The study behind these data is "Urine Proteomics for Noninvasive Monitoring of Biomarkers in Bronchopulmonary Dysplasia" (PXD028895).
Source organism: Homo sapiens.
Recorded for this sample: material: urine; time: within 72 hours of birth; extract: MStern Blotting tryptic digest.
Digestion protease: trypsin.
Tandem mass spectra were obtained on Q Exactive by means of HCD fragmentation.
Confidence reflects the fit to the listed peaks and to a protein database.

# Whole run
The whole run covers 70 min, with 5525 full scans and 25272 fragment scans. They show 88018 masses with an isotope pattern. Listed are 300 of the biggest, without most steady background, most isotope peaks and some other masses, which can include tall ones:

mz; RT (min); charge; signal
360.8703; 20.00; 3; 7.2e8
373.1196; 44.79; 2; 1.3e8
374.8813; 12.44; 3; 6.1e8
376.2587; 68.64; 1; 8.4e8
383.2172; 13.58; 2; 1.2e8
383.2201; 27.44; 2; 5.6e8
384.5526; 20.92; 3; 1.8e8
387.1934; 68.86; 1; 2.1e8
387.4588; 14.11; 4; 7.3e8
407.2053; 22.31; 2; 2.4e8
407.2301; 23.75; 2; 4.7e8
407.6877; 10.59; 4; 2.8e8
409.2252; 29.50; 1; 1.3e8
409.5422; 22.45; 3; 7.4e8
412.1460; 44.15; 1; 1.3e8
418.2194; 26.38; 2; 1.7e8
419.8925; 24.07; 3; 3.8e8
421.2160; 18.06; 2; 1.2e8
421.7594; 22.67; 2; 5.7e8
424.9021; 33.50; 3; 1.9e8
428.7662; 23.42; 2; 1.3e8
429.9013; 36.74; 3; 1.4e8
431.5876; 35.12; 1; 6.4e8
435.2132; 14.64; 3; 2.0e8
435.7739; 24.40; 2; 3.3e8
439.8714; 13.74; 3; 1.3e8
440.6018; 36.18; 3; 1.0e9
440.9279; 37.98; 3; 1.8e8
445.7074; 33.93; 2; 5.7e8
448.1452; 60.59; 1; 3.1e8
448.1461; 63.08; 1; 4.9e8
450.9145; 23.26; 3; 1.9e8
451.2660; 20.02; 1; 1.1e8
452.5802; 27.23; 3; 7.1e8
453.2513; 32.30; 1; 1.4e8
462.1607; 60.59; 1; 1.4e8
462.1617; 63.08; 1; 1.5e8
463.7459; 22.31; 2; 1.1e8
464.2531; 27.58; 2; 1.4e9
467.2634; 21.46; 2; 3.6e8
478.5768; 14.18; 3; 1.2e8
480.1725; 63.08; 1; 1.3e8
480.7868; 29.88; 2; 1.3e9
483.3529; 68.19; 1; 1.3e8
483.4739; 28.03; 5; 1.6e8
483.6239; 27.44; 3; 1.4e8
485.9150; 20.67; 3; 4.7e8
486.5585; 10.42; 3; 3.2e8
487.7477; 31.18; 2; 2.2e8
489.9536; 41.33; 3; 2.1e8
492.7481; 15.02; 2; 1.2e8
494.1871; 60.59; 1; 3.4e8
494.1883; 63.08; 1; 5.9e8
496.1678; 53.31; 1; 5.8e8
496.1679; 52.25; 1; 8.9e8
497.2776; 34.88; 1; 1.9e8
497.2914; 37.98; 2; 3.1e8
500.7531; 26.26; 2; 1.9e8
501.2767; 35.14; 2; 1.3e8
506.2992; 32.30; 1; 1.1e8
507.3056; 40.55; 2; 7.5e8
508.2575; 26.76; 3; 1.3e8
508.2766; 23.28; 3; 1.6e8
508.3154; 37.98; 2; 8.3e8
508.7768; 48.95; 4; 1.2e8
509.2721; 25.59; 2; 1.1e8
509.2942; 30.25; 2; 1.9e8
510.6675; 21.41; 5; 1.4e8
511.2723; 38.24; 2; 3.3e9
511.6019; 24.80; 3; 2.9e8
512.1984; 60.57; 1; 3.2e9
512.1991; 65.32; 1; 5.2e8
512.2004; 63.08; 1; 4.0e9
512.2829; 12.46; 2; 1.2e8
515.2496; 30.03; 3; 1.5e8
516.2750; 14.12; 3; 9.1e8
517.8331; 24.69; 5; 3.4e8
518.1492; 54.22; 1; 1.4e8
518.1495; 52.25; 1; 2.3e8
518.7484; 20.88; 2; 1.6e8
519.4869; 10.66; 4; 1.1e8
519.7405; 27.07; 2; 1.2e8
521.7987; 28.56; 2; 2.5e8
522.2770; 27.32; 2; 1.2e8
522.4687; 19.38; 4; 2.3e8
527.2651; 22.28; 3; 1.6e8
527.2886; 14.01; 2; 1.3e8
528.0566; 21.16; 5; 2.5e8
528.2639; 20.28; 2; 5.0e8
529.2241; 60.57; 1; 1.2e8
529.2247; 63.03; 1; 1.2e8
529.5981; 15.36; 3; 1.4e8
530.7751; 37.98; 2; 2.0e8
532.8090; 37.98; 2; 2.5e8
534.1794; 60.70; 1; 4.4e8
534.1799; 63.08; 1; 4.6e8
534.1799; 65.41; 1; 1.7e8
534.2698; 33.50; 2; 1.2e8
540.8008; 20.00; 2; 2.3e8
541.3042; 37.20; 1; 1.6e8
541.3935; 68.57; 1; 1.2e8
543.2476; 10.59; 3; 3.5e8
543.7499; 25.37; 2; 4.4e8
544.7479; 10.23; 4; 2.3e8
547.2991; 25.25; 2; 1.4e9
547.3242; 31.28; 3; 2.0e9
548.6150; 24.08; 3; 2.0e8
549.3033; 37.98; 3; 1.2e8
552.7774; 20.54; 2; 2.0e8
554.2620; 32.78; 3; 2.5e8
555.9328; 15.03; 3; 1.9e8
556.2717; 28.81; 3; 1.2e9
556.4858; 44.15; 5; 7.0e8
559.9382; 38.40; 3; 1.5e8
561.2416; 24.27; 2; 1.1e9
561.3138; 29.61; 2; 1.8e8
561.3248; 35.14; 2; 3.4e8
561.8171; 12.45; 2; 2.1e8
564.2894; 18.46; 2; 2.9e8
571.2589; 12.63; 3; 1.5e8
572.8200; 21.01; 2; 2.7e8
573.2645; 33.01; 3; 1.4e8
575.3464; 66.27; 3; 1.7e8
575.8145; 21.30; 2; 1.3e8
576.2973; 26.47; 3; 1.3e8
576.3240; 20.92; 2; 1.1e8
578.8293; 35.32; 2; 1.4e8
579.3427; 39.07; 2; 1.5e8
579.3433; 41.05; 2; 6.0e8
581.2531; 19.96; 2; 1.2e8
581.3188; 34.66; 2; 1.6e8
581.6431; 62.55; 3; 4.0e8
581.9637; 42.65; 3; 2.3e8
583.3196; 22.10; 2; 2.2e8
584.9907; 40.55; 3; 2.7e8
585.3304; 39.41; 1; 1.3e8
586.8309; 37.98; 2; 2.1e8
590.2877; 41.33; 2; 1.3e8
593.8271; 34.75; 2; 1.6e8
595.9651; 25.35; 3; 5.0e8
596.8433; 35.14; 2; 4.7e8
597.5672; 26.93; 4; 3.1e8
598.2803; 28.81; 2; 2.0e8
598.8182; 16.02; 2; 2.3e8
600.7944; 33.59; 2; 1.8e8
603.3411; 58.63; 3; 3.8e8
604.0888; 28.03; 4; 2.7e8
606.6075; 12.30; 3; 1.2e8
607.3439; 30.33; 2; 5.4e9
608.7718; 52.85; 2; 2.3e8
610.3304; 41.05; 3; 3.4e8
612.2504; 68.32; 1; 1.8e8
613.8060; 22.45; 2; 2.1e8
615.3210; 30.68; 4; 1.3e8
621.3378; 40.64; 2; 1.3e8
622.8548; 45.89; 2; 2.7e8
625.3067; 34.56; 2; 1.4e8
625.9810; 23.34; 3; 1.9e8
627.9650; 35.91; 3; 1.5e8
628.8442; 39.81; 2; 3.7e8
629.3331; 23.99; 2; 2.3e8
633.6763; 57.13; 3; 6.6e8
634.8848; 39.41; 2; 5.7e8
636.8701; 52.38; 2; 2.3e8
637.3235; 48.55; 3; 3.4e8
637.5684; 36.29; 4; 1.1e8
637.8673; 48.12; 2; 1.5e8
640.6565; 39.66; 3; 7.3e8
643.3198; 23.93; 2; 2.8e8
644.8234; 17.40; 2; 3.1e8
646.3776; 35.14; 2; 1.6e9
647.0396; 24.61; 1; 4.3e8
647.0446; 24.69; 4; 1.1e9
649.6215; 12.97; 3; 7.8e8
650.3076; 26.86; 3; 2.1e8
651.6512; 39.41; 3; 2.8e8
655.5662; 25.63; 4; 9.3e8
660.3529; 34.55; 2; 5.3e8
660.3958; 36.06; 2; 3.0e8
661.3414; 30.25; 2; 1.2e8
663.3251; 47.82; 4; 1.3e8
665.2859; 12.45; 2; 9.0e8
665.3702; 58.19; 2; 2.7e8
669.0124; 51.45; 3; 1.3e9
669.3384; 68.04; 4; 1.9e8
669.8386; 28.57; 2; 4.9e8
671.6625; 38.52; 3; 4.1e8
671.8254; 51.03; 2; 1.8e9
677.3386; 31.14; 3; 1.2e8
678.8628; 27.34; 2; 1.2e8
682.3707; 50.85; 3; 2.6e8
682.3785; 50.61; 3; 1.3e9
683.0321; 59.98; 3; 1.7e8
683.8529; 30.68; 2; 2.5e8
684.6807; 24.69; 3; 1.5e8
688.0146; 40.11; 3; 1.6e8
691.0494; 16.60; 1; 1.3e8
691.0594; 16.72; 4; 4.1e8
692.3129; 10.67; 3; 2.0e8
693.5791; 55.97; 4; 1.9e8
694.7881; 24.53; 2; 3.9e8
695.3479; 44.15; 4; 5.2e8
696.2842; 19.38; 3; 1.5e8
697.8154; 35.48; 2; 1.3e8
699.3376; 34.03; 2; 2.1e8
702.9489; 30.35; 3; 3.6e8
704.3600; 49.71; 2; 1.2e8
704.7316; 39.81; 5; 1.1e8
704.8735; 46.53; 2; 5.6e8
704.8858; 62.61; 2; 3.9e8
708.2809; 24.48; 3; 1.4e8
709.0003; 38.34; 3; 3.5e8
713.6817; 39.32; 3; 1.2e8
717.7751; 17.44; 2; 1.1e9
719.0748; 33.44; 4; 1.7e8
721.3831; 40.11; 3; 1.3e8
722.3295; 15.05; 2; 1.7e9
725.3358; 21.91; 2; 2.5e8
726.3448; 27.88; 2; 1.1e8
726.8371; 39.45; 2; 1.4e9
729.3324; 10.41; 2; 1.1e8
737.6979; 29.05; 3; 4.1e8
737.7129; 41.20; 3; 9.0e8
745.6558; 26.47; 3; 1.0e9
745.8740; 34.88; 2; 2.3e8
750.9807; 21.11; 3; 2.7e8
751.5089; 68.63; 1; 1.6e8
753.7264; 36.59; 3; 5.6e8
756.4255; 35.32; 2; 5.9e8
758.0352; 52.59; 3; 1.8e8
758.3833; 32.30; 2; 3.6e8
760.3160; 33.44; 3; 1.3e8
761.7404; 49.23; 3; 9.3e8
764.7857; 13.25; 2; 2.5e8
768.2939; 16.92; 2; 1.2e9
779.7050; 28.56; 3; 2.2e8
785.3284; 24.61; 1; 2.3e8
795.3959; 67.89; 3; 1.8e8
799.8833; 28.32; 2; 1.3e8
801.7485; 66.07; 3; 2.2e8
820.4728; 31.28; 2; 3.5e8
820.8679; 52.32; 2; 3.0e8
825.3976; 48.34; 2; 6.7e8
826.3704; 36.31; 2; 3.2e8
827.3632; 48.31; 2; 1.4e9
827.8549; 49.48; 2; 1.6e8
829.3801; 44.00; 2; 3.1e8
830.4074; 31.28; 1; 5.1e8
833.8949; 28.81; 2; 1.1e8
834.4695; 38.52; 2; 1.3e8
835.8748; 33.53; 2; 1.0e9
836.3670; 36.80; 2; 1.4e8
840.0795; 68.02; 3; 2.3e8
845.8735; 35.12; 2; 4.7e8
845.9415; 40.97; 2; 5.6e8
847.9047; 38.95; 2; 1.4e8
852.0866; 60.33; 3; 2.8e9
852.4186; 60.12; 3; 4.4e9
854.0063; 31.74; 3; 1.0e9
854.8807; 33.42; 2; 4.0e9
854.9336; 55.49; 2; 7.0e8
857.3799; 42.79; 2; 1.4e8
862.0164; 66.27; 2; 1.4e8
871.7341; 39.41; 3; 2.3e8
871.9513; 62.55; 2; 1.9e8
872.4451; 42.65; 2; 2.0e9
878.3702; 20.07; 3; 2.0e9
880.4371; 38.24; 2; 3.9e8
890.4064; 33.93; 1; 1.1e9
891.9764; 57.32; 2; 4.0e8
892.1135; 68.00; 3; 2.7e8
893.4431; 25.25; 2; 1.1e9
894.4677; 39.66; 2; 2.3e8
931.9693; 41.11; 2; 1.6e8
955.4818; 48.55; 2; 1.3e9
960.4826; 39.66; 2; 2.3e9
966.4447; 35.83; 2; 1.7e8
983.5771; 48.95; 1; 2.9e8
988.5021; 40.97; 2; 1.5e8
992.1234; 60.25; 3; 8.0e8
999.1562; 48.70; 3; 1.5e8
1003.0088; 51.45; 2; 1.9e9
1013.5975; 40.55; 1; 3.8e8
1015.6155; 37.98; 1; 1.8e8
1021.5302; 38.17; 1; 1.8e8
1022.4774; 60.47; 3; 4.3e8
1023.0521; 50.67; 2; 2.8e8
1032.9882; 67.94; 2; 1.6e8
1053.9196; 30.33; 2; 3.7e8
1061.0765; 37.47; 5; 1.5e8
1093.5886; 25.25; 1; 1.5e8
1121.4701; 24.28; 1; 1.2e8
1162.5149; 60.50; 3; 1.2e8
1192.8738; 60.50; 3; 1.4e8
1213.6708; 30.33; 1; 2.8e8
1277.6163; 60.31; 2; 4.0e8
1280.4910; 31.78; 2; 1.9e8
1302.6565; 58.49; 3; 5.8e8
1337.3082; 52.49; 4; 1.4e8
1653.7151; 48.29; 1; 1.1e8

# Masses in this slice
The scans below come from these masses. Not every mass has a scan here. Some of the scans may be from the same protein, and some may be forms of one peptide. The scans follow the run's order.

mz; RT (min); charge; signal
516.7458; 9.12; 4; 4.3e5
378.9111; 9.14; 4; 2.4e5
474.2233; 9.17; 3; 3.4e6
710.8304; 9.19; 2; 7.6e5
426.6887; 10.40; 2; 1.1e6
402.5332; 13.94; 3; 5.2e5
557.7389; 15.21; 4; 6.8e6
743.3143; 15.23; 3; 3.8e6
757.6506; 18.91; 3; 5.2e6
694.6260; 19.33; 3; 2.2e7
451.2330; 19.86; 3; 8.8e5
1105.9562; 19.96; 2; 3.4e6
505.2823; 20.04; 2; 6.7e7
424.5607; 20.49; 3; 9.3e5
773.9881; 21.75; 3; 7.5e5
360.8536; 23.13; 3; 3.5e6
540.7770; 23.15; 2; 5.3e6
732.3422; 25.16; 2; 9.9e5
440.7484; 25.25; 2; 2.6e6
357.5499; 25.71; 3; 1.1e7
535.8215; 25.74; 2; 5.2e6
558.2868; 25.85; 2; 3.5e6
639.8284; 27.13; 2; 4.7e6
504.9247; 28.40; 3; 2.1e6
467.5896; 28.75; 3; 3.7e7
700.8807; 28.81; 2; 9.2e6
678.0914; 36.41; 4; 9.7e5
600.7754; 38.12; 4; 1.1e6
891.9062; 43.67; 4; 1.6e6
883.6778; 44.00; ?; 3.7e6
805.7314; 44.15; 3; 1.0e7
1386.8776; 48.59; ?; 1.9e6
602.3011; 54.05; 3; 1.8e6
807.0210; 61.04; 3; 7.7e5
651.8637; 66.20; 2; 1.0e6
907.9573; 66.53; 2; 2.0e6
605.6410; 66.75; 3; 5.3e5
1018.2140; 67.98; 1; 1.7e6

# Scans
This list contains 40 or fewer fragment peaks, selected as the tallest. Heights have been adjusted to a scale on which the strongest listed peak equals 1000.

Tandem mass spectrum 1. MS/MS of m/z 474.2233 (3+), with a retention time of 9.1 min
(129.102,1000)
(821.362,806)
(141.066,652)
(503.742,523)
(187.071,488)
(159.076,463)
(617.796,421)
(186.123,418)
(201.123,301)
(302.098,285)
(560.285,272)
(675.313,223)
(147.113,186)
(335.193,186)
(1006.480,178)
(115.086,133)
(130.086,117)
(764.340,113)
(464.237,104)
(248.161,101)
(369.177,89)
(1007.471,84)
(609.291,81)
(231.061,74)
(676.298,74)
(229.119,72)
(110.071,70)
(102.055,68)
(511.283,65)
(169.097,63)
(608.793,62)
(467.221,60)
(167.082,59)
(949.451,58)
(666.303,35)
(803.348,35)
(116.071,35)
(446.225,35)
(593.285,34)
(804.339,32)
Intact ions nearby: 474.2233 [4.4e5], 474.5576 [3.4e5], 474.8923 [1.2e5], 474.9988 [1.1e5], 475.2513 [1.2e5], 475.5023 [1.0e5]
Match: ADDLGKGGNEESTK
Posterior probability: 0.99
Protein: Superoxide dismutase [Cu-Zn] (SOD1, P00441)
Interpreted peaks: y1 (147.113), y2 (248.161), y3 (335.193), y4 (464.237), y7 (764.340), y8 (821.362), y9 (949.451), y10 (1006.480), y10²⁺ (503.742), y11²⁺ (560.285), y12²⁺ (617.796), y13²⁺ (675.313), b2 (187.071), b3 (302.098), y1-H2O (129.102), y1-NH3 (130.086), y2-NH3²⁺ (116.071), y4-H2O (446.225), y8-H2O (803.348), y8-NH3 (804.339), y12-H2O²⁺ (608.793), y12-NH3²⁺ (609.291), y13-H2O²⁺ (666.303), a2 (159.076), int. GK (186.123), int. DL-CO (201.123), int. DL (229.119), int. DD (231.061), E immonium (102.055)

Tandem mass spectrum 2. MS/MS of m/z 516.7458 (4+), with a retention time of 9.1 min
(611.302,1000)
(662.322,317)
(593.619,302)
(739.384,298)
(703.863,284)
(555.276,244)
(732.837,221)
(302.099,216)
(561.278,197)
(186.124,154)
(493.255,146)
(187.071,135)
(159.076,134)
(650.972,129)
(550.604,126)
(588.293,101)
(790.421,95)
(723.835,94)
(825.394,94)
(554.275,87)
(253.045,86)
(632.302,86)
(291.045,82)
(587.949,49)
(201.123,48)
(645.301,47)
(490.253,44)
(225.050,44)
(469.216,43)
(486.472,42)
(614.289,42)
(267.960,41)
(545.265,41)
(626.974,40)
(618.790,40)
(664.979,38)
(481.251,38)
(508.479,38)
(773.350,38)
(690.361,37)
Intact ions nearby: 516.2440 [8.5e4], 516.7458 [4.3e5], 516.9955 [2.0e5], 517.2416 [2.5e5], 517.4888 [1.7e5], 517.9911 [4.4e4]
Against scan 1, this peptide measures about 643.31 Da heavier. The peaks in common include scan 1's b2 and b3. Moved by the same mass, divided by the ion's charge: scan 1's y1 to 790.421 (y8 here), y10²⁺ to 825.394 (y17²⁺ here).
Match: ADDLGKGGNEESTKTGNAGSR
Posterior probability: 0.99
Protein: Superoxide dismutase [Cu-Zn] (SOD1, P00441)
Interpreted peaks: y6 (561.278), y7 (662.322), y8 (790.421), y11²⁺ (554.275), y12²⁺ (618.790), y15²⁺ (732.837), y17²⁺ (825.394), y17³⁺ (550.604), y18³⁺ (588.293), y20³⁺ (664.979), b2 (187.071), b3 (302.099), y7-NH3 (645.301), y11-H2O²⁺ (545.265), y15-H2O²⁺ (723.835), a2 (159.076)

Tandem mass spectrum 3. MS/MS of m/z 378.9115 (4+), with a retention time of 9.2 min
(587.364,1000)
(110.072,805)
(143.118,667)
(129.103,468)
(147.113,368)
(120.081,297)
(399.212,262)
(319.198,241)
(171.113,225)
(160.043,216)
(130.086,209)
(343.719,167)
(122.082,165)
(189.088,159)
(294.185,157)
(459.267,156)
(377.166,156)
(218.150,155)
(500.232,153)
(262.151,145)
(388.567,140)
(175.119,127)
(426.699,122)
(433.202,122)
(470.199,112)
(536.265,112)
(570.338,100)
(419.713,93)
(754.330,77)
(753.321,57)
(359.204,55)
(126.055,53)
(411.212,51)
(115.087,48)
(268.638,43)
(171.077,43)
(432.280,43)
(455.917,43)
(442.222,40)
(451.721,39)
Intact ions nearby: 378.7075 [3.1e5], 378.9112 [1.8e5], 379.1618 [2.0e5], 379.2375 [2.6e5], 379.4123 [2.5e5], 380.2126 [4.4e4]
Match: SEC[+57.0215]HFVGC[+57.0215]HHSR
Posterior probability: 0.99
Protein: Ly6/PLAUR domain-containing protein 6B (LYPD6B, Q8NI32)
Interpreted peaks: y1 (175.119), y2 (262.151), y3 (399.212), y4 (536.265), y4²⁺ (268.638), y6 (753.321), y6²⁺ (377.166), y7²⁺ (426.699), y8²⁺ (500.232), a2 (189.088), H immonium (110.072), F immonium (120.081)

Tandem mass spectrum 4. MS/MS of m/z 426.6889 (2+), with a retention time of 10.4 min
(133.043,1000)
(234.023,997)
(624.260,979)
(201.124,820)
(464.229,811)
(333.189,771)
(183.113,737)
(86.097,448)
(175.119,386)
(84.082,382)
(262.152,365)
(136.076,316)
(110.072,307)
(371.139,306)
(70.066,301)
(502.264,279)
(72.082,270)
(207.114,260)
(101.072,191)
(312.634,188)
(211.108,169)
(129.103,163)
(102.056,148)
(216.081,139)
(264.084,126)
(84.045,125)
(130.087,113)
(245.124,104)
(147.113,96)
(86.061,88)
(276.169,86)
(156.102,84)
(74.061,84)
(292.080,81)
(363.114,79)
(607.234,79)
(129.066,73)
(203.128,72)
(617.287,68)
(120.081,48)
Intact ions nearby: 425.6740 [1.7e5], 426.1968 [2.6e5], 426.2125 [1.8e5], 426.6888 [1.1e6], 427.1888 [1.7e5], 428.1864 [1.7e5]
Match: EVC[+57.0215]MASR
Posterior probability: 0.99
Protein: Protein shisa-5 (SHISA5, Q8N114)
Interpreted peaks: y1 (175.119), y2 (262.152), y3 (333.189), y4 (464.229), y5 (624.260), y5²⁺ (312.634), y2-NH3 (245.124), y5-NH3 (607.234), b2-H2O (211.108), b3-H2O (371.139), a1 (102.056), a2 (201.124), int. C[+57.0215]M-CO (264.084), int. C[+57.0215]M (292.080), int. C[+57.0215]MA (363.114), V immonium (72.082), E-H2O immonium (84.045), C(cam) immonium (133.043)

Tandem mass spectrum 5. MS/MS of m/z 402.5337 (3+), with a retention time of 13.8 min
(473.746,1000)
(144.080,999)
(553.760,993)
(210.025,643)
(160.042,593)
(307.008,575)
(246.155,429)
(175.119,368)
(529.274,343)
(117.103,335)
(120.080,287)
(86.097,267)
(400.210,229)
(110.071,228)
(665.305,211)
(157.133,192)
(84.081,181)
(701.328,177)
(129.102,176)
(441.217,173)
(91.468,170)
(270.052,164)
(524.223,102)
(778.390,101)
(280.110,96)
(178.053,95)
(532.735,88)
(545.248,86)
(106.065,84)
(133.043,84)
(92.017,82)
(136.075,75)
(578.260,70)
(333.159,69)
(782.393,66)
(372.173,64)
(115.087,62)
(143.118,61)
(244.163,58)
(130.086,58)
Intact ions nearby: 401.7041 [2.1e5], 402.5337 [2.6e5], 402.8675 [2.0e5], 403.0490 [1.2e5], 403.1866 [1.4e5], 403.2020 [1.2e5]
Match: VC[+57.0215]FNRPGEAR
Posterior probability: 0.99
Protein: Pappalysin-2 (PAPPA2, Q9BXP8)
Interpreted peaks: y1 (175.119), y2 (246.155), y5 (529.274), y7²⁺ (400.210), y8²⁺ (473.746), y9²⁺ (553.760), y7-NH3 (782.393), y9-NH3²⁺ (545.248), F immonium (120.080), C(cam) immonium (133.043)

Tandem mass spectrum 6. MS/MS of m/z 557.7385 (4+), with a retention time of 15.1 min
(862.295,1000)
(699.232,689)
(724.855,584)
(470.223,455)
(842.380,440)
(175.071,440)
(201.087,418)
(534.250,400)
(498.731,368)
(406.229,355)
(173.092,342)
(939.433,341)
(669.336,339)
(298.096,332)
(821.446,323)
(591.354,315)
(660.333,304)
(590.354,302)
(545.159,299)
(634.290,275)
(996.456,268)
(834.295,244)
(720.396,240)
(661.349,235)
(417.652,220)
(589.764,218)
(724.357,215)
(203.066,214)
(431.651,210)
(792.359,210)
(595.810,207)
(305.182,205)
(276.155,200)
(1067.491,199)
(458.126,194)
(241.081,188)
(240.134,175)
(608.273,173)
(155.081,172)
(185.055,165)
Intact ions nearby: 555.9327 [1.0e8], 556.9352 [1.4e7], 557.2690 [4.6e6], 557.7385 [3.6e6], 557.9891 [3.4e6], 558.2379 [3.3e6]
Match: C[+57.0215]HC[+57.0215]SPGYVAEAGPPHC[+57.0215]TAKE
Posterior probability: 0.99
Protein: Latent-transforming growth factor beta-binding protein 2 (LTBP2, Q14767)
Interpreted peaks: y2 (276.155), y5 (608.273), y7 (842.380), y8 (939.433), y8²⁺ (470.223), y9 (996.456), y9²⁺ (498.731), y10 (1067.491), y10²⁺ (534.250), y12²⁺ (634.290), b2 (298.096), b3 (458.126), b4 (545.159), b6 (699.232), b7 (862.295), b7²⁺ (431.651), y11-H2O²⁺ (589.764), a7 (834.295), int. PG (155.081), int. TA (173.092), int. AE (201.087)

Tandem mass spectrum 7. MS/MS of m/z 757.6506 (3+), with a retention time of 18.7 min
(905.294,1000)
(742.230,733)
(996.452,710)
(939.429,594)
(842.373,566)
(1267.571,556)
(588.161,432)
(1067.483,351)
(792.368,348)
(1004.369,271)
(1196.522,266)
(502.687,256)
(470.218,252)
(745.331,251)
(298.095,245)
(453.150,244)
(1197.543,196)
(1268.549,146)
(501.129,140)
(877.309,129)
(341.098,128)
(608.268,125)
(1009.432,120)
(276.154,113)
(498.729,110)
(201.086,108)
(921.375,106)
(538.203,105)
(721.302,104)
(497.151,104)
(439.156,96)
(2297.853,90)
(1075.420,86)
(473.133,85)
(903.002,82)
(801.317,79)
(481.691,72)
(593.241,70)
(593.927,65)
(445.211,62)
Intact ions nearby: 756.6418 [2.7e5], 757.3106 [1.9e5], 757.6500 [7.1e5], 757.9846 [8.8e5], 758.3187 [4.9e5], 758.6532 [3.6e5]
Against scan 6, this peptide measures about 43.01 Da heavier. Shared peaks include scan 6's y2, y5, y7, y8, y8²⁺, y9, y9²⁺ and y10. Shifted by that mass: scan 6's b2 to 341.098, b3 to 501.129, b4 to 588.161, b6 to 742.230, b7 to 905.294.
Match: [+43.0058]-C[+57.0215]HC[+57.0215]SPGYVAEAGPPHC[+57.0215]TAKE
Posterior probability: 0.90
Protein: Latent-transforming growth factor beta-binding protein 2 (LTBP2, Q14767)
Interpreted peaks: y2 (276.154), y5 (608.268), y6 (745.331), y7 (842.373), y8 (939.429), y8²⁺ (470.218), y9 (996.452), y9²⁺ (498.729), y10 (1067.483), y11 (1196.522), y12 (1267.571), b2 (341.098), b3 (501.129), b4 (588.161), b6 (742.230), b7 (905.294), b7²⁺ (453.150), b8 (1004.369), b8²⁺ (502.687), b9 (1075.420), b9²⁺ (538.203), a3 (473.133), int. AE (201.086), int. HC[+57.0215] (298.095)

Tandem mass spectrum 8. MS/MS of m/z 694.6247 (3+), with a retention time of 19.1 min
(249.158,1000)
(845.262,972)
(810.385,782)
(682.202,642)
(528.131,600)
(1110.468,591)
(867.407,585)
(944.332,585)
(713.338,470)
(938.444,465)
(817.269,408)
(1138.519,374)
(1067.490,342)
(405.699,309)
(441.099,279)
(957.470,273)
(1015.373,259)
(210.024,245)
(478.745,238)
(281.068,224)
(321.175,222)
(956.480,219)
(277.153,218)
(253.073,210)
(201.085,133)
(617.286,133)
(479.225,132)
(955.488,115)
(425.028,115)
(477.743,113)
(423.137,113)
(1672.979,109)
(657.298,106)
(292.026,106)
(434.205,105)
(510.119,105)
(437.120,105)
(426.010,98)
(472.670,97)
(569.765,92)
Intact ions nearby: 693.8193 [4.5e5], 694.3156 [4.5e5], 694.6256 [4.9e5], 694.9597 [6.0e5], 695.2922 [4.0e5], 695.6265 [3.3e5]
Match: C[+39.9949]HC[+57.0215]SPGYVAEAGPPHC[+57.0215]TAK
Posterior probability: 0.75
Protein: Latent-transforming growth factor beta-binding protein 2 (LTBP2, Q14767), if the peptide is right
Interpreted peaks: y4 (479.225), y6 (713.338), y7 (810.385), y7²⁺ (405.699), y8 (867.407), y8²⁺ (434.205), y9 (938.444), y10 (1067.490), y11 (1138.519), y11²⁺ (569.765), b2 (281.068), b3 (441.099), b4 (528.131), b6 (682.202), b7 (845.262), b7²⁺ (423.137), b8 (944.332), b8²⁺ (472.670), b9 (1015.373), b4-H2O (510.119), a2 (253.073), a7 (817.269), int. AE (201.085), int. PGYVAE (617.286)

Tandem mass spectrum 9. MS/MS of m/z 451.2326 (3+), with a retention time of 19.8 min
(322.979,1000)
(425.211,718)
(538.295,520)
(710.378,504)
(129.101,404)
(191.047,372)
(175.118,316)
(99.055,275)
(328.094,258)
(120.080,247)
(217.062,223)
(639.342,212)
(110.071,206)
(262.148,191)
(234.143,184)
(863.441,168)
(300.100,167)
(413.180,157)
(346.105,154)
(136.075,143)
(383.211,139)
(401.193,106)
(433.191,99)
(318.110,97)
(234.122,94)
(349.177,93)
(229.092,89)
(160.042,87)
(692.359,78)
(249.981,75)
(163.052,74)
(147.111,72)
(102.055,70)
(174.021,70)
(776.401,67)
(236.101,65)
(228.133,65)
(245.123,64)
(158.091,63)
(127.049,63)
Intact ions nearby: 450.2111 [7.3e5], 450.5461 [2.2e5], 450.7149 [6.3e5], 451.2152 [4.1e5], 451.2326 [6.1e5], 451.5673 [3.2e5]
Match: INNFSADIKDSK
Posterior probability: 0.90
Protein: Plastin-3 (PLS3, P13797)
Interpreted peaks: y1 (147.111), y2 (234.143), y7 (776.401), y8 (863.441), b2 (228.133), y1-H2O (129.101), F immonium (120.080)

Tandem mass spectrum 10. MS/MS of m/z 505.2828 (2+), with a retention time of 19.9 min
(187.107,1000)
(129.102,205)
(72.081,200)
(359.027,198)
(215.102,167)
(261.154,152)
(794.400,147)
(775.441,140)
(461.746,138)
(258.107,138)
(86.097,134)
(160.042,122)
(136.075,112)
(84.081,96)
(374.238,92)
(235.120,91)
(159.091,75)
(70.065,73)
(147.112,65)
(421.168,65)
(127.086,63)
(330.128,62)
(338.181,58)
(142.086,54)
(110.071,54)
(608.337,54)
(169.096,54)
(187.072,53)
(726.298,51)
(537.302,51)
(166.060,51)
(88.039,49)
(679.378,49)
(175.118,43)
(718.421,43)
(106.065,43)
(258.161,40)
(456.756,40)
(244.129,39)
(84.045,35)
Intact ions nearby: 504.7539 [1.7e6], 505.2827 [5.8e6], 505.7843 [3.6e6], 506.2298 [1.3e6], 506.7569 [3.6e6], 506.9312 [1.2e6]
Match: none found

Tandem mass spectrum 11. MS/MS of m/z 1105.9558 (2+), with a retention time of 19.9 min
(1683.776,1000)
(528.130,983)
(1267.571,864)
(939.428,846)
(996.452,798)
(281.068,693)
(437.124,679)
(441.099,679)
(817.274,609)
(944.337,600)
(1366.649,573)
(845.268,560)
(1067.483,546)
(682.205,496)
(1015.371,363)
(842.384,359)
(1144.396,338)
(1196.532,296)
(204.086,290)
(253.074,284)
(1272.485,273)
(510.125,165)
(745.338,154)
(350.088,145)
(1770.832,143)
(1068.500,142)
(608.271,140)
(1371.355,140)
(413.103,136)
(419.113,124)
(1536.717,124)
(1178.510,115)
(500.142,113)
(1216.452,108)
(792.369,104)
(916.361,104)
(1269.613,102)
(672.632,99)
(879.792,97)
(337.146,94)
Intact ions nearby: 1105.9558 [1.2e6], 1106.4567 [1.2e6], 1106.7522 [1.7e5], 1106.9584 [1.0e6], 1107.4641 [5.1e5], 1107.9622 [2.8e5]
Relative to scan 6, this peptide measures about 17.03 Da lighter. Recurring here: scan 6's y5, y7, y8, y9 and y10. Moved by the same mass: scan 6's b2 to 281.068, b3 to 441.099, b4 to 528.130, b6 to 682.205, b7 to 845.268.
Match: C[+39.9949]HC[+57.0215]SPGYVAEAGPPHC[+57.0215]TAKE
Posterior probability: 0.75
Protein: Latent-transforming growth factor beta-binding protein 2 (LTBP2, Q14767), if the peptide is right
Interpreted peaks: y5 (608.271), y6 (745.338), y7 (842.384), y8 (939.428), y9 (996.452), y10 (1067.483), y11 (1196.532), y12 (1267.571), y13 (1366.649), y16 (1683.776), y17 (1770.832), b2 (281.068), b3 (441.099), b4 (528.130), b6 (682.205), b7 (845.268), b8 (944.337), b9 (1015.371), b10 (1144.396), b12 (1272.485), y11-H2O (1178.510), b4-H2O (510.125), a2 (253.074), a3 (413.103), a7 (817.274)

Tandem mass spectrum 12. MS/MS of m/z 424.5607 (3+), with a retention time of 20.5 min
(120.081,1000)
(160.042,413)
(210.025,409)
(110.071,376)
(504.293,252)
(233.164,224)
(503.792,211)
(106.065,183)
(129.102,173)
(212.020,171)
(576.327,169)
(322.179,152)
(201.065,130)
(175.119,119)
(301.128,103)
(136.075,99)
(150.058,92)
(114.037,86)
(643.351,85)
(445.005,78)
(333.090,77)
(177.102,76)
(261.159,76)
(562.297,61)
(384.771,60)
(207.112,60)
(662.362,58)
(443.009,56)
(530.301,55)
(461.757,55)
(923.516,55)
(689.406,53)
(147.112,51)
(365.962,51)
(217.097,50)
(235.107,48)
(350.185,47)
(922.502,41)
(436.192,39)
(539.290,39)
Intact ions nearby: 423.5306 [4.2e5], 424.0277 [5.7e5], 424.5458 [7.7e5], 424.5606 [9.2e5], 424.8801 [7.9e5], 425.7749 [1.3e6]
Match: HPNSFIC[+57.0215]LKR
Posterior probability: 0.99
Protein: Mimecan (OGN, P20774)
Interpreted peaks: y1 (175.119), y4 (576.327), y5 (689.406), y7 (923.516), b4 (436.192), H immonium (110.071), F immonium (120.081)

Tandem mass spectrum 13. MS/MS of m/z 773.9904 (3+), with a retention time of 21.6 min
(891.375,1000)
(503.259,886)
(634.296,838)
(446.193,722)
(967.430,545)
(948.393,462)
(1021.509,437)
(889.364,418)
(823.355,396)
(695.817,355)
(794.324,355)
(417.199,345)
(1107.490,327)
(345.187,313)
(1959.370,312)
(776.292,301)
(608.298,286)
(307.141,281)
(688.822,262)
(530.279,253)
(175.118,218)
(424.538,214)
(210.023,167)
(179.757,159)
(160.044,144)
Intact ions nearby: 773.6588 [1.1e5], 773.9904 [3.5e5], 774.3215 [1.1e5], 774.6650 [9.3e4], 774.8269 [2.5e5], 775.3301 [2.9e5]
Match: unidentified

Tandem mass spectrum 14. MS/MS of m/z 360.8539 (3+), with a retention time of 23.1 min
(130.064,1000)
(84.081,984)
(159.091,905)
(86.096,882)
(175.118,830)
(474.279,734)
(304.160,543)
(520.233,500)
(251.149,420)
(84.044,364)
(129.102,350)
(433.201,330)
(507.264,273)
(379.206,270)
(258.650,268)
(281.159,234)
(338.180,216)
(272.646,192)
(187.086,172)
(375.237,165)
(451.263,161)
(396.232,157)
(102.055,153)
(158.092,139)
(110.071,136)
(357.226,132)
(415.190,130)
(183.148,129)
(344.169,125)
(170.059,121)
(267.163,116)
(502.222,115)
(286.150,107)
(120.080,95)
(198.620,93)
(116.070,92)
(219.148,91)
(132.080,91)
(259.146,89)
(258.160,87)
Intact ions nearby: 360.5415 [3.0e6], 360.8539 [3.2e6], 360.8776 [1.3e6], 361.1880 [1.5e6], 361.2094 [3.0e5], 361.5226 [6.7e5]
Match: KFVWSEER
Posterior probability: 0.99
Protein: Protein shisa-5 (SHISA5, Q8N114)
Interpreted peaks: y1 (175.118), y2 (304.160), y3 (433.201), y4 (520.233), b3 (375.237), b4²⁺ (281.159), y1-NH3 (158.092), y2-H2O (286.150), y3-H2O (415.190), y4-H2O (502.222), b2-H2O (258.160), b3-H2O (357.226), b4-NH3²⁺ (272.646), E-H2O immonium (84.044), K-NH3 immonium (84.081), E immonium (102.055), F immonium (120.080), W immonium (159.091)

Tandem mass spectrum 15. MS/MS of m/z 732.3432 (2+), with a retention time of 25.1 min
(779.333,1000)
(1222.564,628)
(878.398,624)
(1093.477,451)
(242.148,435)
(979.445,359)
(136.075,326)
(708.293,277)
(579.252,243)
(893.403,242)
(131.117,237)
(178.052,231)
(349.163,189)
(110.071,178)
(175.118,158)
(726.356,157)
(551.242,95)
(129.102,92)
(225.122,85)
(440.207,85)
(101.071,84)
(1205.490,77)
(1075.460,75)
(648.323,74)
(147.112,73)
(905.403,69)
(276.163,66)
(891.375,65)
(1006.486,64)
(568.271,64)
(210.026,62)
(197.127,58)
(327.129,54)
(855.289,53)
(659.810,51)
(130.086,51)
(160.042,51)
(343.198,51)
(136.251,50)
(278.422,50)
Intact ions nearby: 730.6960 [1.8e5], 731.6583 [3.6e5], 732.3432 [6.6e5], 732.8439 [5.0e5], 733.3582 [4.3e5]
Match: none found

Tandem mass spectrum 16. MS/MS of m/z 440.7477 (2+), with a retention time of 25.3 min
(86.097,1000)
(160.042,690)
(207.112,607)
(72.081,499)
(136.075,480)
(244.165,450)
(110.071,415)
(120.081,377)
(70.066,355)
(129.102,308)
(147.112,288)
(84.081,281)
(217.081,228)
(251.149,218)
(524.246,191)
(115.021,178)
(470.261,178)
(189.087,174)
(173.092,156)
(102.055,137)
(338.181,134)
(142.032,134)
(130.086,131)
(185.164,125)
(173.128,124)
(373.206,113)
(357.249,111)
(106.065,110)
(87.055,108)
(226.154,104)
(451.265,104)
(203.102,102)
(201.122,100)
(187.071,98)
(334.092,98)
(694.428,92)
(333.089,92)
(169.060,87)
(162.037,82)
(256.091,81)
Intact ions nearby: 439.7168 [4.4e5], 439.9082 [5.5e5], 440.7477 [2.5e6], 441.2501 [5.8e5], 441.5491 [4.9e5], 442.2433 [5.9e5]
Match: SLGEHLPK
Posterior probability: 0.99
Protein: Lymphocyte cytosolic protein 2 (LCP2, Q13094)
Interpreted peaks: y1 (147.112), y2 (244.165), y3 (357.249), b2 (201.122), b5 (524.246), y1-H2O (129.102), y1-NH3 (130.086), y2-H2O (226.154), a2 (173.128), P immonium (70.066), K-NH3 immonium (84.081), L/I immonium (86.097), E immonium (102.055), H immonium (110.071)

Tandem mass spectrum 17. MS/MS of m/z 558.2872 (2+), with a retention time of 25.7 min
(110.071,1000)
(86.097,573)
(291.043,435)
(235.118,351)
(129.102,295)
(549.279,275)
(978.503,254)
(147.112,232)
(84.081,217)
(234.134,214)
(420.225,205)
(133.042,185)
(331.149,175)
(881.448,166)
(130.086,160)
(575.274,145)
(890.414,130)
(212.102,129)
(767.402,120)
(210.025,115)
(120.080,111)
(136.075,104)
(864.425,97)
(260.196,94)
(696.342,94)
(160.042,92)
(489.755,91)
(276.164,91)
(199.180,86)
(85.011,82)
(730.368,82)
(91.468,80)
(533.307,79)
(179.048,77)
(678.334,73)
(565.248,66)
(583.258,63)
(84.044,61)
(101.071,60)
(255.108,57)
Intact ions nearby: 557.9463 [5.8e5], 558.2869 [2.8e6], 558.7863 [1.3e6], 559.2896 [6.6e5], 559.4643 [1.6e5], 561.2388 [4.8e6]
Compared with scan 12, this peptide measures about 156.10 Da lighter. Shifted by that mass: scan 12's y4 to 420.225 (y3 here), y5 to 533.307 (y4 here), y7 to 767.402 (y6 here).
Match: HPNSFIC[+57.0215]LK
Posterior probability: 0.99
Protein: Mimecan (OGN, P20774)
Interpreted peaks: y1 (147.112), y2 (260.196), y3 (420.225), y4 (533.307), y6 (767.402), y7 (881.448), y8 (978.503), y8²⁺ (489.755), b2 (235.118), b5 (583.258), b6 (696.342), y1-H2O (129.102), y1-NH3 (130.086), y7-NH3 (864.425), b3-H2O (331.149), b5-H2O (565.248), b6-H2O (678.334), prec-H2O²⁺ (549.279), int. PN (212.102), K-NH3 immonium (84.081), L/I immonium (86.097), H immonium (110.071), F immonium (120.080), C(cam) immonium (133.042)

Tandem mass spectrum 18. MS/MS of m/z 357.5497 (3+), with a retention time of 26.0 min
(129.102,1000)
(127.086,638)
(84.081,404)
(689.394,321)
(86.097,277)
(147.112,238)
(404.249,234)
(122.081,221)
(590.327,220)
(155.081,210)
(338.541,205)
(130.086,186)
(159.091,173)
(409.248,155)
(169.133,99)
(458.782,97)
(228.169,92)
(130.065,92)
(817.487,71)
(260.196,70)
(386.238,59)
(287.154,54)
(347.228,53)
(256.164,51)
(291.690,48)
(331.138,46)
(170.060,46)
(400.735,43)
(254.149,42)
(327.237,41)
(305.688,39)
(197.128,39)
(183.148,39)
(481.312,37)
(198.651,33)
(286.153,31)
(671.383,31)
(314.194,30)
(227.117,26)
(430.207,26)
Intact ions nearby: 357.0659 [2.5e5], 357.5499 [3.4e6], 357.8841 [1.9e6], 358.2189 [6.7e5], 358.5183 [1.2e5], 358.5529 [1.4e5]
Match: GPVKVWGSIK
Posterior probability: 0.99
Protein: Superoxide dismutase [Cu-Zn] (SOD1, P00441)
Interpreted peaks: y1 (147.112), y2 (260.196), y3 (347.228), y4 (404.249), y5 (590.327), y6 (689.394), y7 (817.487), y7²⁺ (409.248), y8²⁺ (458.782), y9³⁺ (338.541), b2 (155.081), b3 (254.149), b5 (481.312), y1-H2O (129.102), y1-NH3 (130.086), y4-H2O (386.238), y5-NH3²⁺ (287.154), y6-H2O (671.383), y7-NH3²⁺ (400.735), a2 (127.086), int. PV-CO (169.133), int. PV (197.128), int. VK (228.169), int. VW (286.153), int. VKV (327.237), int. WGS (331.138), int. VWGS (430.207), K-NH3 immonium (84.081), L/I immonium (86.097), W immonium (159.091)

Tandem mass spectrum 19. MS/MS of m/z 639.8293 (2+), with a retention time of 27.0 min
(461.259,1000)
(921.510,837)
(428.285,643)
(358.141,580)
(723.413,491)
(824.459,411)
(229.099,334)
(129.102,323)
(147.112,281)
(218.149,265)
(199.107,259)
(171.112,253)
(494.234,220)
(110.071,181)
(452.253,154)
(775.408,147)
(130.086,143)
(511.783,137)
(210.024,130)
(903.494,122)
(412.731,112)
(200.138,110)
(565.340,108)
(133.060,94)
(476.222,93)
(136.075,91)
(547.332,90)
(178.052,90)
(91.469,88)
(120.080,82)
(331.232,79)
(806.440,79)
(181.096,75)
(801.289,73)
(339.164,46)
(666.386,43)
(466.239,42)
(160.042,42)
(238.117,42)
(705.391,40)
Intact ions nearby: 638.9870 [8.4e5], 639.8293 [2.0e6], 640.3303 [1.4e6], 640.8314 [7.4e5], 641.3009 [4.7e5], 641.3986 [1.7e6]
Match: C[+39.9949]ITPTGTHPLAK
Posterior probability: 0.75
Protein: Progranulin (GRN, P28799), if the peptide is right
Interpreted peaks: y1 (147.112), y2 (218.149), y3 (331.232), y4 (428.285), y5 (565.340), y6 (666.386), y7 (723.413), y8 (824.459), y8²⁺ (412.731), y9 (921.510), y9²⁺ (461.259), y10²⁺ (511.783), b3 (358.141), y1-H2O (129.102), y1-NH3 (130.086), y2-H2O (200.138), y9-H2O (903.494), y9-H2O²⁺ (452.253), a2 (229.099), int. TP-CO (171.112), int. TP-H2O (181.096), int. TP (199.107), int. PTGTH (494.234), H immonium (110.071)

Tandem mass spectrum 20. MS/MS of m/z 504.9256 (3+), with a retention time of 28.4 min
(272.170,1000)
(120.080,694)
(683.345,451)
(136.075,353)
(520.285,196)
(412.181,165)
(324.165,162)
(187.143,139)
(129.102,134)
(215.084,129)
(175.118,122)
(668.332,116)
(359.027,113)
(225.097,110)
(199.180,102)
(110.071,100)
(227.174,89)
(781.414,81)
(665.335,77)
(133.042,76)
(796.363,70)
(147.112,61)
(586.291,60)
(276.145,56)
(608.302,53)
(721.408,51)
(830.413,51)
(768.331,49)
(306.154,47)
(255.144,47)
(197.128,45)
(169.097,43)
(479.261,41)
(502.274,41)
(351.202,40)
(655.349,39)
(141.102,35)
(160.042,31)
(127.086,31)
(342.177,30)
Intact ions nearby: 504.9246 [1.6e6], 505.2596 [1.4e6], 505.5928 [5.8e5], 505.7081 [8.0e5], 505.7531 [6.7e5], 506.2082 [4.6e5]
Match: HSVPVYFPAQDPR
Posterior probability: 0.99
Protein: Arylsulfatase B (ARSB, P15848)
Interpreted peaks: y1 (175.118), y2 (272.170), y5 (586.291), b2 (225.097), b3 (324.165), b5 (520.285), b6 (683.345), b6²⁺ (342.177), b7 (830.413), y2-NH3 (255.144), b3-H2O (306.154), b5-H2O (502.274), b6-H2O (665.335), a6 (655.349), int. PA-CO (141.102), int. PA (169.097), int. VP (197.128), int. PAQD (412.181), H immonium (110.071), F immonium (120.080), Y immonium (136.075)

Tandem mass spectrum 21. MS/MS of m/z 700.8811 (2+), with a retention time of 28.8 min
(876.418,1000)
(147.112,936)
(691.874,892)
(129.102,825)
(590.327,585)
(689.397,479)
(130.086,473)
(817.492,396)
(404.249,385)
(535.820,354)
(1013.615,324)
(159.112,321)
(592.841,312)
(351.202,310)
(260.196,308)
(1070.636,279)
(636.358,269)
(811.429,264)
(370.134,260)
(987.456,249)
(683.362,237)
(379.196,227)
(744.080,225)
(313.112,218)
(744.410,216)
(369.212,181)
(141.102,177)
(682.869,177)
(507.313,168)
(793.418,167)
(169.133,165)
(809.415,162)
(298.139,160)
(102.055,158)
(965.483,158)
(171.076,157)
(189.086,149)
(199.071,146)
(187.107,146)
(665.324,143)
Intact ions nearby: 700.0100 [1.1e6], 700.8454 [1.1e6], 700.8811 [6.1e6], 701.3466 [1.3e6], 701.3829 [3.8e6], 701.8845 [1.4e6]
Relative to scan 18, the neutral mass is about 330.12 Da heavier. The peaks in common include scan 18's y1, y2, y4, y5, y6 and y7. Shifted by that mass: that scan's b5 to 811.429 (b8 here).
Match: ESNGPVKVWGSIK
Posterior probability: 0.99
Protein: Superoxide dismutase [Cu-Zn] (SOD1, P00441)
Interpreted peaks: y1 (147.112), y2 (260.196), y4 (404.249), y5 (590.327), y6 (689.397), y7 (817.492), y9 (1013.615), y9²⁺ (507.313), y10 (1070.636), y10²⁺ (535.820), y11²⁺ (592.841), y12²⁺ (636.358), b8 (811.429), y1-H2O (129.102), y1-NH3 (130.086), b2-H2O (199.071), b3-H2O (313.112), b4-H2O (370.134), b8-H2O (793.418), a1 (102.055), a2 (189.086), prec-H2O²⁺ (691.874)

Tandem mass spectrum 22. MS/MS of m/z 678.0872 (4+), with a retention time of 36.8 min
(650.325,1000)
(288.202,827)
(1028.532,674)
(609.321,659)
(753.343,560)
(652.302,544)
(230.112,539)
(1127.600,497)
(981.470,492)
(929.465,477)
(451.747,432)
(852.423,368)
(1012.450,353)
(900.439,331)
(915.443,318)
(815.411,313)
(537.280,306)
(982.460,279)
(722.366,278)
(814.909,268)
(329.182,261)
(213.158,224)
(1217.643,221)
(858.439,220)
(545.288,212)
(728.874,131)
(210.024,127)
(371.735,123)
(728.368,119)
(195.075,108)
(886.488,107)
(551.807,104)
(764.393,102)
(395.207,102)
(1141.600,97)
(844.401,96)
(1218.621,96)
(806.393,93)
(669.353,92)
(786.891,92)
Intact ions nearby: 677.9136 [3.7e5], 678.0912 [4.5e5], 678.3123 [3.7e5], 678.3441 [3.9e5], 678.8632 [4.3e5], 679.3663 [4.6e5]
Match: HRQGPVNLLSDPEQ[+0.9840]GVEVTGQYER
Posterior probability: 0.80
Close rivals: HRQGPVNLLSDPEQGVEVTGQYER isolated at M+1 (0.05)
The extra dalton could be deamidation or an isotope peak.
Protein: Inter-alpha-trypsin inhibitor heavy chain H4 (ITIH4, Q14624)
Interpreted peaks under the best match: y5 (652.302), y6 (753.343), y7 (852.423), y8 (981.470), b7²⁺ (395.207), b8²⁺ (451.747), b10²⁺ (551.807), b11 (1217.643), b11²⁺ (609.321), b13²⁺ (722.366), b14²⁺ (786.891), b15²⁺ (815.411), b17²⁺ (929.465), b6-H2O²⁺ (329.182), b15-H2O²⁺ (806.393)

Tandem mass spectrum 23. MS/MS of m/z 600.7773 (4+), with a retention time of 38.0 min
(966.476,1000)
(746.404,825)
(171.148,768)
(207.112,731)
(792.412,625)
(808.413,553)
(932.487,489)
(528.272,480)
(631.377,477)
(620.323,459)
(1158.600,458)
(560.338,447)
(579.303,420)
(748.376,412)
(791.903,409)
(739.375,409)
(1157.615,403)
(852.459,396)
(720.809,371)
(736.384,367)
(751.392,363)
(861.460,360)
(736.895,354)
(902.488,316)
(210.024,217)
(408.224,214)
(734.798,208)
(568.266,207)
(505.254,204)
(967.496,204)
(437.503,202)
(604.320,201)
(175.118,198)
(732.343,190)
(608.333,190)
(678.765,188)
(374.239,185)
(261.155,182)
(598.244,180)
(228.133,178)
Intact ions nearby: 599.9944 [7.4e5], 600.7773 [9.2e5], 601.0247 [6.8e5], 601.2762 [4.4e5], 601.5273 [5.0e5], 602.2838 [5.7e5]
Match: KAC[+57.0215]AHWSGHC[+57.0215]C[+57.0215]LWDASVQVK
Posterior probability: 0.90
Protein: Uromodulin (UMOD, P07911)
Interpreted peaks: y3 (374.239), y5 (560.338), y6 (631.377), y7 (746.404), y8 (932.487), b5 (568.266), b10²⁺ (598.244), b12²⁺ (734.798)

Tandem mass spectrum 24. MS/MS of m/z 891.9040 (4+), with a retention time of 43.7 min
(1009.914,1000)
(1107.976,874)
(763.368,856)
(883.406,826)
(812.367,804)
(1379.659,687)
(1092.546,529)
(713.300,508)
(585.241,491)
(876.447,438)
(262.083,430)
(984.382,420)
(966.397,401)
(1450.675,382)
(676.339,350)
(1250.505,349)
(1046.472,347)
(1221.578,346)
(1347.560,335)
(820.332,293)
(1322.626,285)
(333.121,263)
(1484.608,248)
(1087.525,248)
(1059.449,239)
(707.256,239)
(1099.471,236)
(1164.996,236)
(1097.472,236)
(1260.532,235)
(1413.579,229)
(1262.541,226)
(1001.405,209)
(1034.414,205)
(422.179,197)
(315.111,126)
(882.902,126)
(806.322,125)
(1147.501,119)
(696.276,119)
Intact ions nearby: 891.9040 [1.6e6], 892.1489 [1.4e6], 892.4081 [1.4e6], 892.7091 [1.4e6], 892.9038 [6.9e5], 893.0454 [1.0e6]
Match: VTNEGTTSTLTMNPVSFGNEHSYLC[+57.0215]TATC[+57.0215]ESR
Posterior probability: 0.90
Protein: Vascular cell adhesion protein 1 (VCAM1, P19320)
Interpreted peaks: y8 (984.382), y9 (1097.472), y10 (1260.532), y11 (1347.560), y12 (1484.608), y16²⁺ (966.397), y17²⁺ (1009.914), y18²⁺ (1059.449), y19²⁺ (1107.976), y20²⁺ (1164.996), y17-NH3²⁺ (1001.405), y19-NH3²⁺ (1099.471), b11-H2O (1087.525), int. C[+57.0215]TA-H2O (315.111), int. C[+57.0215]TA (333.121)

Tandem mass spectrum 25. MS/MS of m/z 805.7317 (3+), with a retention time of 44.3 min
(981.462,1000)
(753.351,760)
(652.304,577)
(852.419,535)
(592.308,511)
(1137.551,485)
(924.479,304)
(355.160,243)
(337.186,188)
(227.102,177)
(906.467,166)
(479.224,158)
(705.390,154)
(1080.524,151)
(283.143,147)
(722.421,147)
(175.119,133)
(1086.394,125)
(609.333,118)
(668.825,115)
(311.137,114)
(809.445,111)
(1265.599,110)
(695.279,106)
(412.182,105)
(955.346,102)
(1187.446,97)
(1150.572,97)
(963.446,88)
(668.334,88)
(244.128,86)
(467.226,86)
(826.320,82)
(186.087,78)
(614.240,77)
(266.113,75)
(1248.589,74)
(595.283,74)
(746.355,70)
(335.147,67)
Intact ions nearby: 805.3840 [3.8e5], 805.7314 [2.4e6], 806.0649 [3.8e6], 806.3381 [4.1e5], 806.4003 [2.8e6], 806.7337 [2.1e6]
Match: QGPVNLLSDPEQGVEVTGQYER
Posterior probability: 0.99
Protein: Inter-alpha-trypsin inhibitor heavy chain H4 (ITIH4, Q14624)
Interpreted peaks: y1 (175.119), y3 (467.226), y4 (595.283), y5 (652.304), y6 (753.351), y7 (852.419), y8 (981.462), y9 (1080.524), y10 (1137.551), y11 (1265.599), y13²⁺ (746.355), b2 (186.087), b3 (283.143), b6 (609.333), b7 (722.421), b8 (809.445), b9 (924.479), b11 (1150.572), y8-H2O (963.446), y11-NH3 (1248.589), b3-NH3 (266.113), b5-NH3 (479.224), b6-NH3 (592.308), b7-NH3 (705.390), b9-H2O (906.467), int. PE (227.102), int. PEQ (355.160), int. PEQG (412.182)

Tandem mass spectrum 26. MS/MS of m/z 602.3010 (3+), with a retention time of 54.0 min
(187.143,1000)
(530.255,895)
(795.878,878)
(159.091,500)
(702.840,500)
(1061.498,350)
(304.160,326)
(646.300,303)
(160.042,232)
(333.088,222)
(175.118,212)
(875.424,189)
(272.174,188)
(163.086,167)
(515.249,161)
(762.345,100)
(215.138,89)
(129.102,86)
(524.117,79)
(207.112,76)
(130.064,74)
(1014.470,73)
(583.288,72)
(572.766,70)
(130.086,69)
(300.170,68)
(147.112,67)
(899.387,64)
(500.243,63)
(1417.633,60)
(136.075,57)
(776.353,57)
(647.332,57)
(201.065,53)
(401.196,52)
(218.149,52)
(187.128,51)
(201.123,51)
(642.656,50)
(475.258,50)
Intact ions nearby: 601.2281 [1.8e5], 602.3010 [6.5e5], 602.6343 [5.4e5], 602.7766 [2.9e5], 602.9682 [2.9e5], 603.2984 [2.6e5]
Match: TLWLFDIDRDPEER
Posterior probability: 0.99
Protein: Arylsulfatase B (ARSB, P15848)
Interpreted peaks: y1 (175.118), y2 (304.160), y4 (530.255), y6²⁺ (401.196), y8²⁺ (515.249), y9²⁺ (572.766), y10²⁺ (646.300), y11²⁺ (702.840), y12²⁺ (795.878), b2 (215.138), y7-NH3 (899.387), a2 (187.143), int. LW-CO (272.174), int. LW (300.170), int. DIDR (500.243), W immonium (159.091)

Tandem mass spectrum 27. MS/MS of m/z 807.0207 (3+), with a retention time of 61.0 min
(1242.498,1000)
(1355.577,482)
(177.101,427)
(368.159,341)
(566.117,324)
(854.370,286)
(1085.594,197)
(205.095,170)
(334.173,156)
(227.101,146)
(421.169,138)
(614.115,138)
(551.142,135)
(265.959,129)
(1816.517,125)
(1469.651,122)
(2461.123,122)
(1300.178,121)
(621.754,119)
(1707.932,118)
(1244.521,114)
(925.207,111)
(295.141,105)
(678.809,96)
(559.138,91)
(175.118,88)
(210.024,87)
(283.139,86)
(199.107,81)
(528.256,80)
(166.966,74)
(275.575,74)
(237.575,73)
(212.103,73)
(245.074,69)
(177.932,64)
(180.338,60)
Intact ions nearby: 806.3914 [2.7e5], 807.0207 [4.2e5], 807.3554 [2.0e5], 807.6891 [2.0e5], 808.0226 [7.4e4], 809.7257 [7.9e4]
Match: GFDTYFGYLLGSEDYYSHER
Posterior probability: 0.90
Protein: Arylsulfatase B (ARSB, P15848)
Interpreted peaks: y1 (175.118), y4 (528.256), y6 (854.370), y10 (1242.498), y10²⁺ (621.754), y11 (1355.577), b2 (205.095), b4 (421.169), a2 (177.101), int. ED (245.074), int. GYL (334.173), int. YFG (368.159)

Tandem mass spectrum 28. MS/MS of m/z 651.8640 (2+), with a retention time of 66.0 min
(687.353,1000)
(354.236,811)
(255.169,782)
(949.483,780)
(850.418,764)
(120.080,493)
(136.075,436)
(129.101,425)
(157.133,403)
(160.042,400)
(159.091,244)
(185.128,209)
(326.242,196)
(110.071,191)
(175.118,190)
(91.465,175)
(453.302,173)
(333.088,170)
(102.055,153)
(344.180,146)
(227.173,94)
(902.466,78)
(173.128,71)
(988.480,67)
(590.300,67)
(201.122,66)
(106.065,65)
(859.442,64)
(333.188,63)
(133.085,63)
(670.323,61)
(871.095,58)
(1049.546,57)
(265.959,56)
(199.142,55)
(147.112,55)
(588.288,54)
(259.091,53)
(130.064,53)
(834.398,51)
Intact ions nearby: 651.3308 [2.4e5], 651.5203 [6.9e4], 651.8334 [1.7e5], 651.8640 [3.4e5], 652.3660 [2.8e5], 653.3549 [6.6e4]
Match: [+27.9949]-LLVVYPWTQR
Posterior probability: 0.90
Protein: Hemoglobin subunit beta (HBB, P68871) (or a close relative)
Interpreted peaks: y1 (175.118), y4 (590.300), y5 (687.353), y5²⁺ (344.180), y6 (850.418), y7 (949.483), b2 (255.169), b3 (354.236), b4 (453.302), y5-NH3 (670.323), a2 (227.173), a3 (326.242), int. VV (199.142), Y immonium (136.075), W immonium (159.091)

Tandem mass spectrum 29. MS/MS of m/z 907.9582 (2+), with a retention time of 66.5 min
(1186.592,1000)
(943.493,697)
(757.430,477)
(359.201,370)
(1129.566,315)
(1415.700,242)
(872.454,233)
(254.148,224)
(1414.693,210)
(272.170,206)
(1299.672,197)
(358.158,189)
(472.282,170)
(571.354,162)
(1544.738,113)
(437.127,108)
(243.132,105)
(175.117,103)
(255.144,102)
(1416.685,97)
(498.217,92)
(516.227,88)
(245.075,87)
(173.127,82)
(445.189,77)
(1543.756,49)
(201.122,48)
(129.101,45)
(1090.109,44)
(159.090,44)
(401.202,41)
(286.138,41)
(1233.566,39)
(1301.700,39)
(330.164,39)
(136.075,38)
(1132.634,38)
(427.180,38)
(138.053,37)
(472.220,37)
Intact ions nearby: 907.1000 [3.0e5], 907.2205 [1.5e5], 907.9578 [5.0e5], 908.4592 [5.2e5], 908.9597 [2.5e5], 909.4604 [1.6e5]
Match: ASLEDLGWADWVLSPR
Posterior probability: 0.99
Protein: Growth/differentiation factor 15 (GDF15, Q99988)
Interpreted peaks: y1 (175.117), y2 (272.170), y3 (359.201), y4 (472.282), y5 (571.354), y6 (757.430), y7 (872.454), y8 (943.493), y9 (1129.566), y10 (1186.592), y11 (1299.672), y12 (1414.693), b4 (401.202), b5 (516.227), b14 (1543.756), y2-NH3 (255.144), b3-H2O (254.148), b5-H2O (498.217), int. SL-CO (173.127), int. SL (201.122), int. LE (243.132), int. ED (245.075), int. DLG (286.138), int. SLE (330.164), int. LED (358.158), int. SLED (445.189), W immonium (159.090), y12+i (1415.700)

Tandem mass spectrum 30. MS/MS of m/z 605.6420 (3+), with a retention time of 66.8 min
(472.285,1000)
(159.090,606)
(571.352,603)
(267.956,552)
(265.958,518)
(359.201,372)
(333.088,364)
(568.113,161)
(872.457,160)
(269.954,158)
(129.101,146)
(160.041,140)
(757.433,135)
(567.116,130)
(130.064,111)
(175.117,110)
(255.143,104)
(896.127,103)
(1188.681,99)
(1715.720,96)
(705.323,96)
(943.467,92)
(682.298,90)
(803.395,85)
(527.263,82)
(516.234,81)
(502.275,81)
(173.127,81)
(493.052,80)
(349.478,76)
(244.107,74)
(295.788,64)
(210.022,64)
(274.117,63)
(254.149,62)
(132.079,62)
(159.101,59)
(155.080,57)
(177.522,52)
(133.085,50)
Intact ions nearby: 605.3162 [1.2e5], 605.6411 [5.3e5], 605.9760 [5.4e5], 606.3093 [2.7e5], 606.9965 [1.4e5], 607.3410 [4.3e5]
The same neutral mass as scan 29, in a different charge state and at about the same time. Shared peaks include that scan's b5, y1, y3, y4, y5, y6 and y7.
Match: ASLEDLGWADWVLSPR
Posterior probability: 0.90
Protein: Growth/differentiation factor 15 (GDF15, Q99988)
Interpreted peaks: y1 (175.117), y3 (359.201), y4 (472.285), y5 (571.352), y6 (757.433), y7 (872.457), b5 (516.234), y2-NH3 (255.143), b3-H2O (254.149), int. GW (244.107), W immonium (159.090)

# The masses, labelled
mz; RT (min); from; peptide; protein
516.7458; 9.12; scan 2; ADDLGKGGNEESTKTGNAGSR; SOD1
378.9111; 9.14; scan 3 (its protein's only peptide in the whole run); SEC[+57.0215]HFVGC[+57.0215]HHSR; LYPD6B (rests on one peptide)
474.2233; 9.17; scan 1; ADDLGKGGNEESTK; SOD1
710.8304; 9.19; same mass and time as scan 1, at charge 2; ADDLGKGGNEESTK; SOD1
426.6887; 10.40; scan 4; EVC[+57.0215]MASR; SHISA5
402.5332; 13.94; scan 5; VC[+57.0215]FNRPGEAR; PAPPA2
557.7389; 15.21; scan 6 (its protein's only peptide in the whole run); C[+57.0215]HC[+57.0215]SPGYVAEAGPPHC[+57.0215]TAKE; LTBP2 (rests on one peptide)
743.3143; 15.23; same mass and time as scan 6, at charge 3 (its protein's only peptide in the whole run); C[+57.0215]HC[+57.0215]SPGYVAEAGPPHC[+57.0215]TAKE; LTBP2 (rests on one peptide)
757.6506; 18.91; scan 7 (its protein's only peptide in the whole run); [+43.0058]-C[+57.0215]HC[+57.0215]SPGYVAEAGPPHC[+57.0215]TAKE; LTBP2 (rests on one peptide)
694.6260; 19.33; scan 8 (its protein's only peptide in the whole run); C[+39.9949]HC[+57.0215]SPGYVAEAGPPHC[+57.0215]TAK (uncertain); LTBP2, if the peptide is right (rests on one peptide)
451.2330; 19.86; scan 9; INNFSADIKDSK; PLS3
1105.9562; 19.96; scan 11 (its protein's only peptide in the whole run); C[+39.9949]HC[+57.0215]SPGYVAEAGPPHC[+57.0215]TAKE (uncertain); LTBP2, if the peptide is right (rests on one peptide)
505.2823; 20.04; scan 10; unlabelled; -
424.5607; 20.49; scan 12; HPNSFIC[+57.0215]LKR; OGN
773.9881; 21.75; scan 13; unlabelled; -
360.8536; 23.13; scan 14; KFVWSEER; SHISA5
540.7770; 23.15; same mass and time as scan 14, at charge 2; KFVWSEER; SHISA5
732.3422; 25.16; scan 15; unlabelled; -
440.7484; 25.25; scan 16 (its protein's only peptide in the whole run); SLGEHLPK; LCP2 (rests on one peptide)
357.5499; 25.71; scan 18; GPVKVWGSIK; SOD1
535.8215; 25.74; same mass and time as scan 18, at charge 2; GPVKVWGSIK; SOD1
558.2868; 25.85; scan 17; HPNSFIC[+57.0215]LK; OGN
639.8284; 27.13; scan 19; C[+39.9949]ITPTGTHPLAK (uncertain); GRN, if the peptide is right
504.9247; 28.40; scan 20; HSVPVYFPAQDPR; ARSB
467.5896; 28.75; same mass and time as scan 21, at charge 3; ESNGPVKVWGSIK; SOD1
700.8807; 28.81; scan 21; ESNGPVKVWGSIK; SOD1
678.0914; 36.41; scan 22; HRQGPVNLLSDPEQ[+0.9840]GVEVTGQYER (uncertain); ITIH4
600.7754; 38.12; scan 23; KAC[+57.0215]AHWSGHC[+57.0215]C[+57.0215]LWDASVQVK; UMOD
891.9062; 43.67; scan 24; VTNEGTTSTLTMNPVSFGNEHSYLC[+57.0215]TATC[+57.0215]ESR; VCAM1
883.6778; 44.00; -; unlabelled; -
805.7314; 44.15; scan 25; QGPVNLLSDPEQGVEVTGQYER; ITIH4
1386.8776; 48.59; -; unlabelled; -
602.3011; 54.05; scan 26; TLWLFDIDRDPEER; ARSB
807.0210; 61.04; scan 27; GFDTYFGYLLGSEDYYSHER; ARSB
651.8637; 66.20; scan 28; [+27.9949]-LLVVYPWTQR; HBB (or a close relative)
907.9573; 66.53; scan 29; ASLEDLGWADWVLSPR; GDF15
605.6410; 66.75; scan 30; ASLEDLGWADWVLSPR; GDF15
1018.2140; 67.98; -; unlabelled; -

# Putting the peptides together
- Scans 1, 2, 18 and 21: 4 peptides of Superoxide dismutase [Cu-Zn] (SOD1, P00441). These scans cover residues 25-37 and 124-144 of its 154 residues.
- Scans 4 and 14: 2 peptides of Protein shisa-5 (SHISA5, Q8N114). These scans cover residues 29-35 and 64-71 of its 240 residues.
- Scans 12 and 17: 2 peptides of Mimecan (OGN, P20774). These scans cover residues 282-291 of its 298 residues.
- Scans 20, 26 and 27: 3 peptides of Arylsulfatase B (ARSB, P15848). These scans cover residues 161-180, 471-484 and 508-520 of its 533 residues.
- Scans 22 and 25: 2 peptides of Inter-alpha-trypsin inhibitor heavy chain H4 (ITIH4, Q14624). These scans cover residues 752-775 of its 930 residues.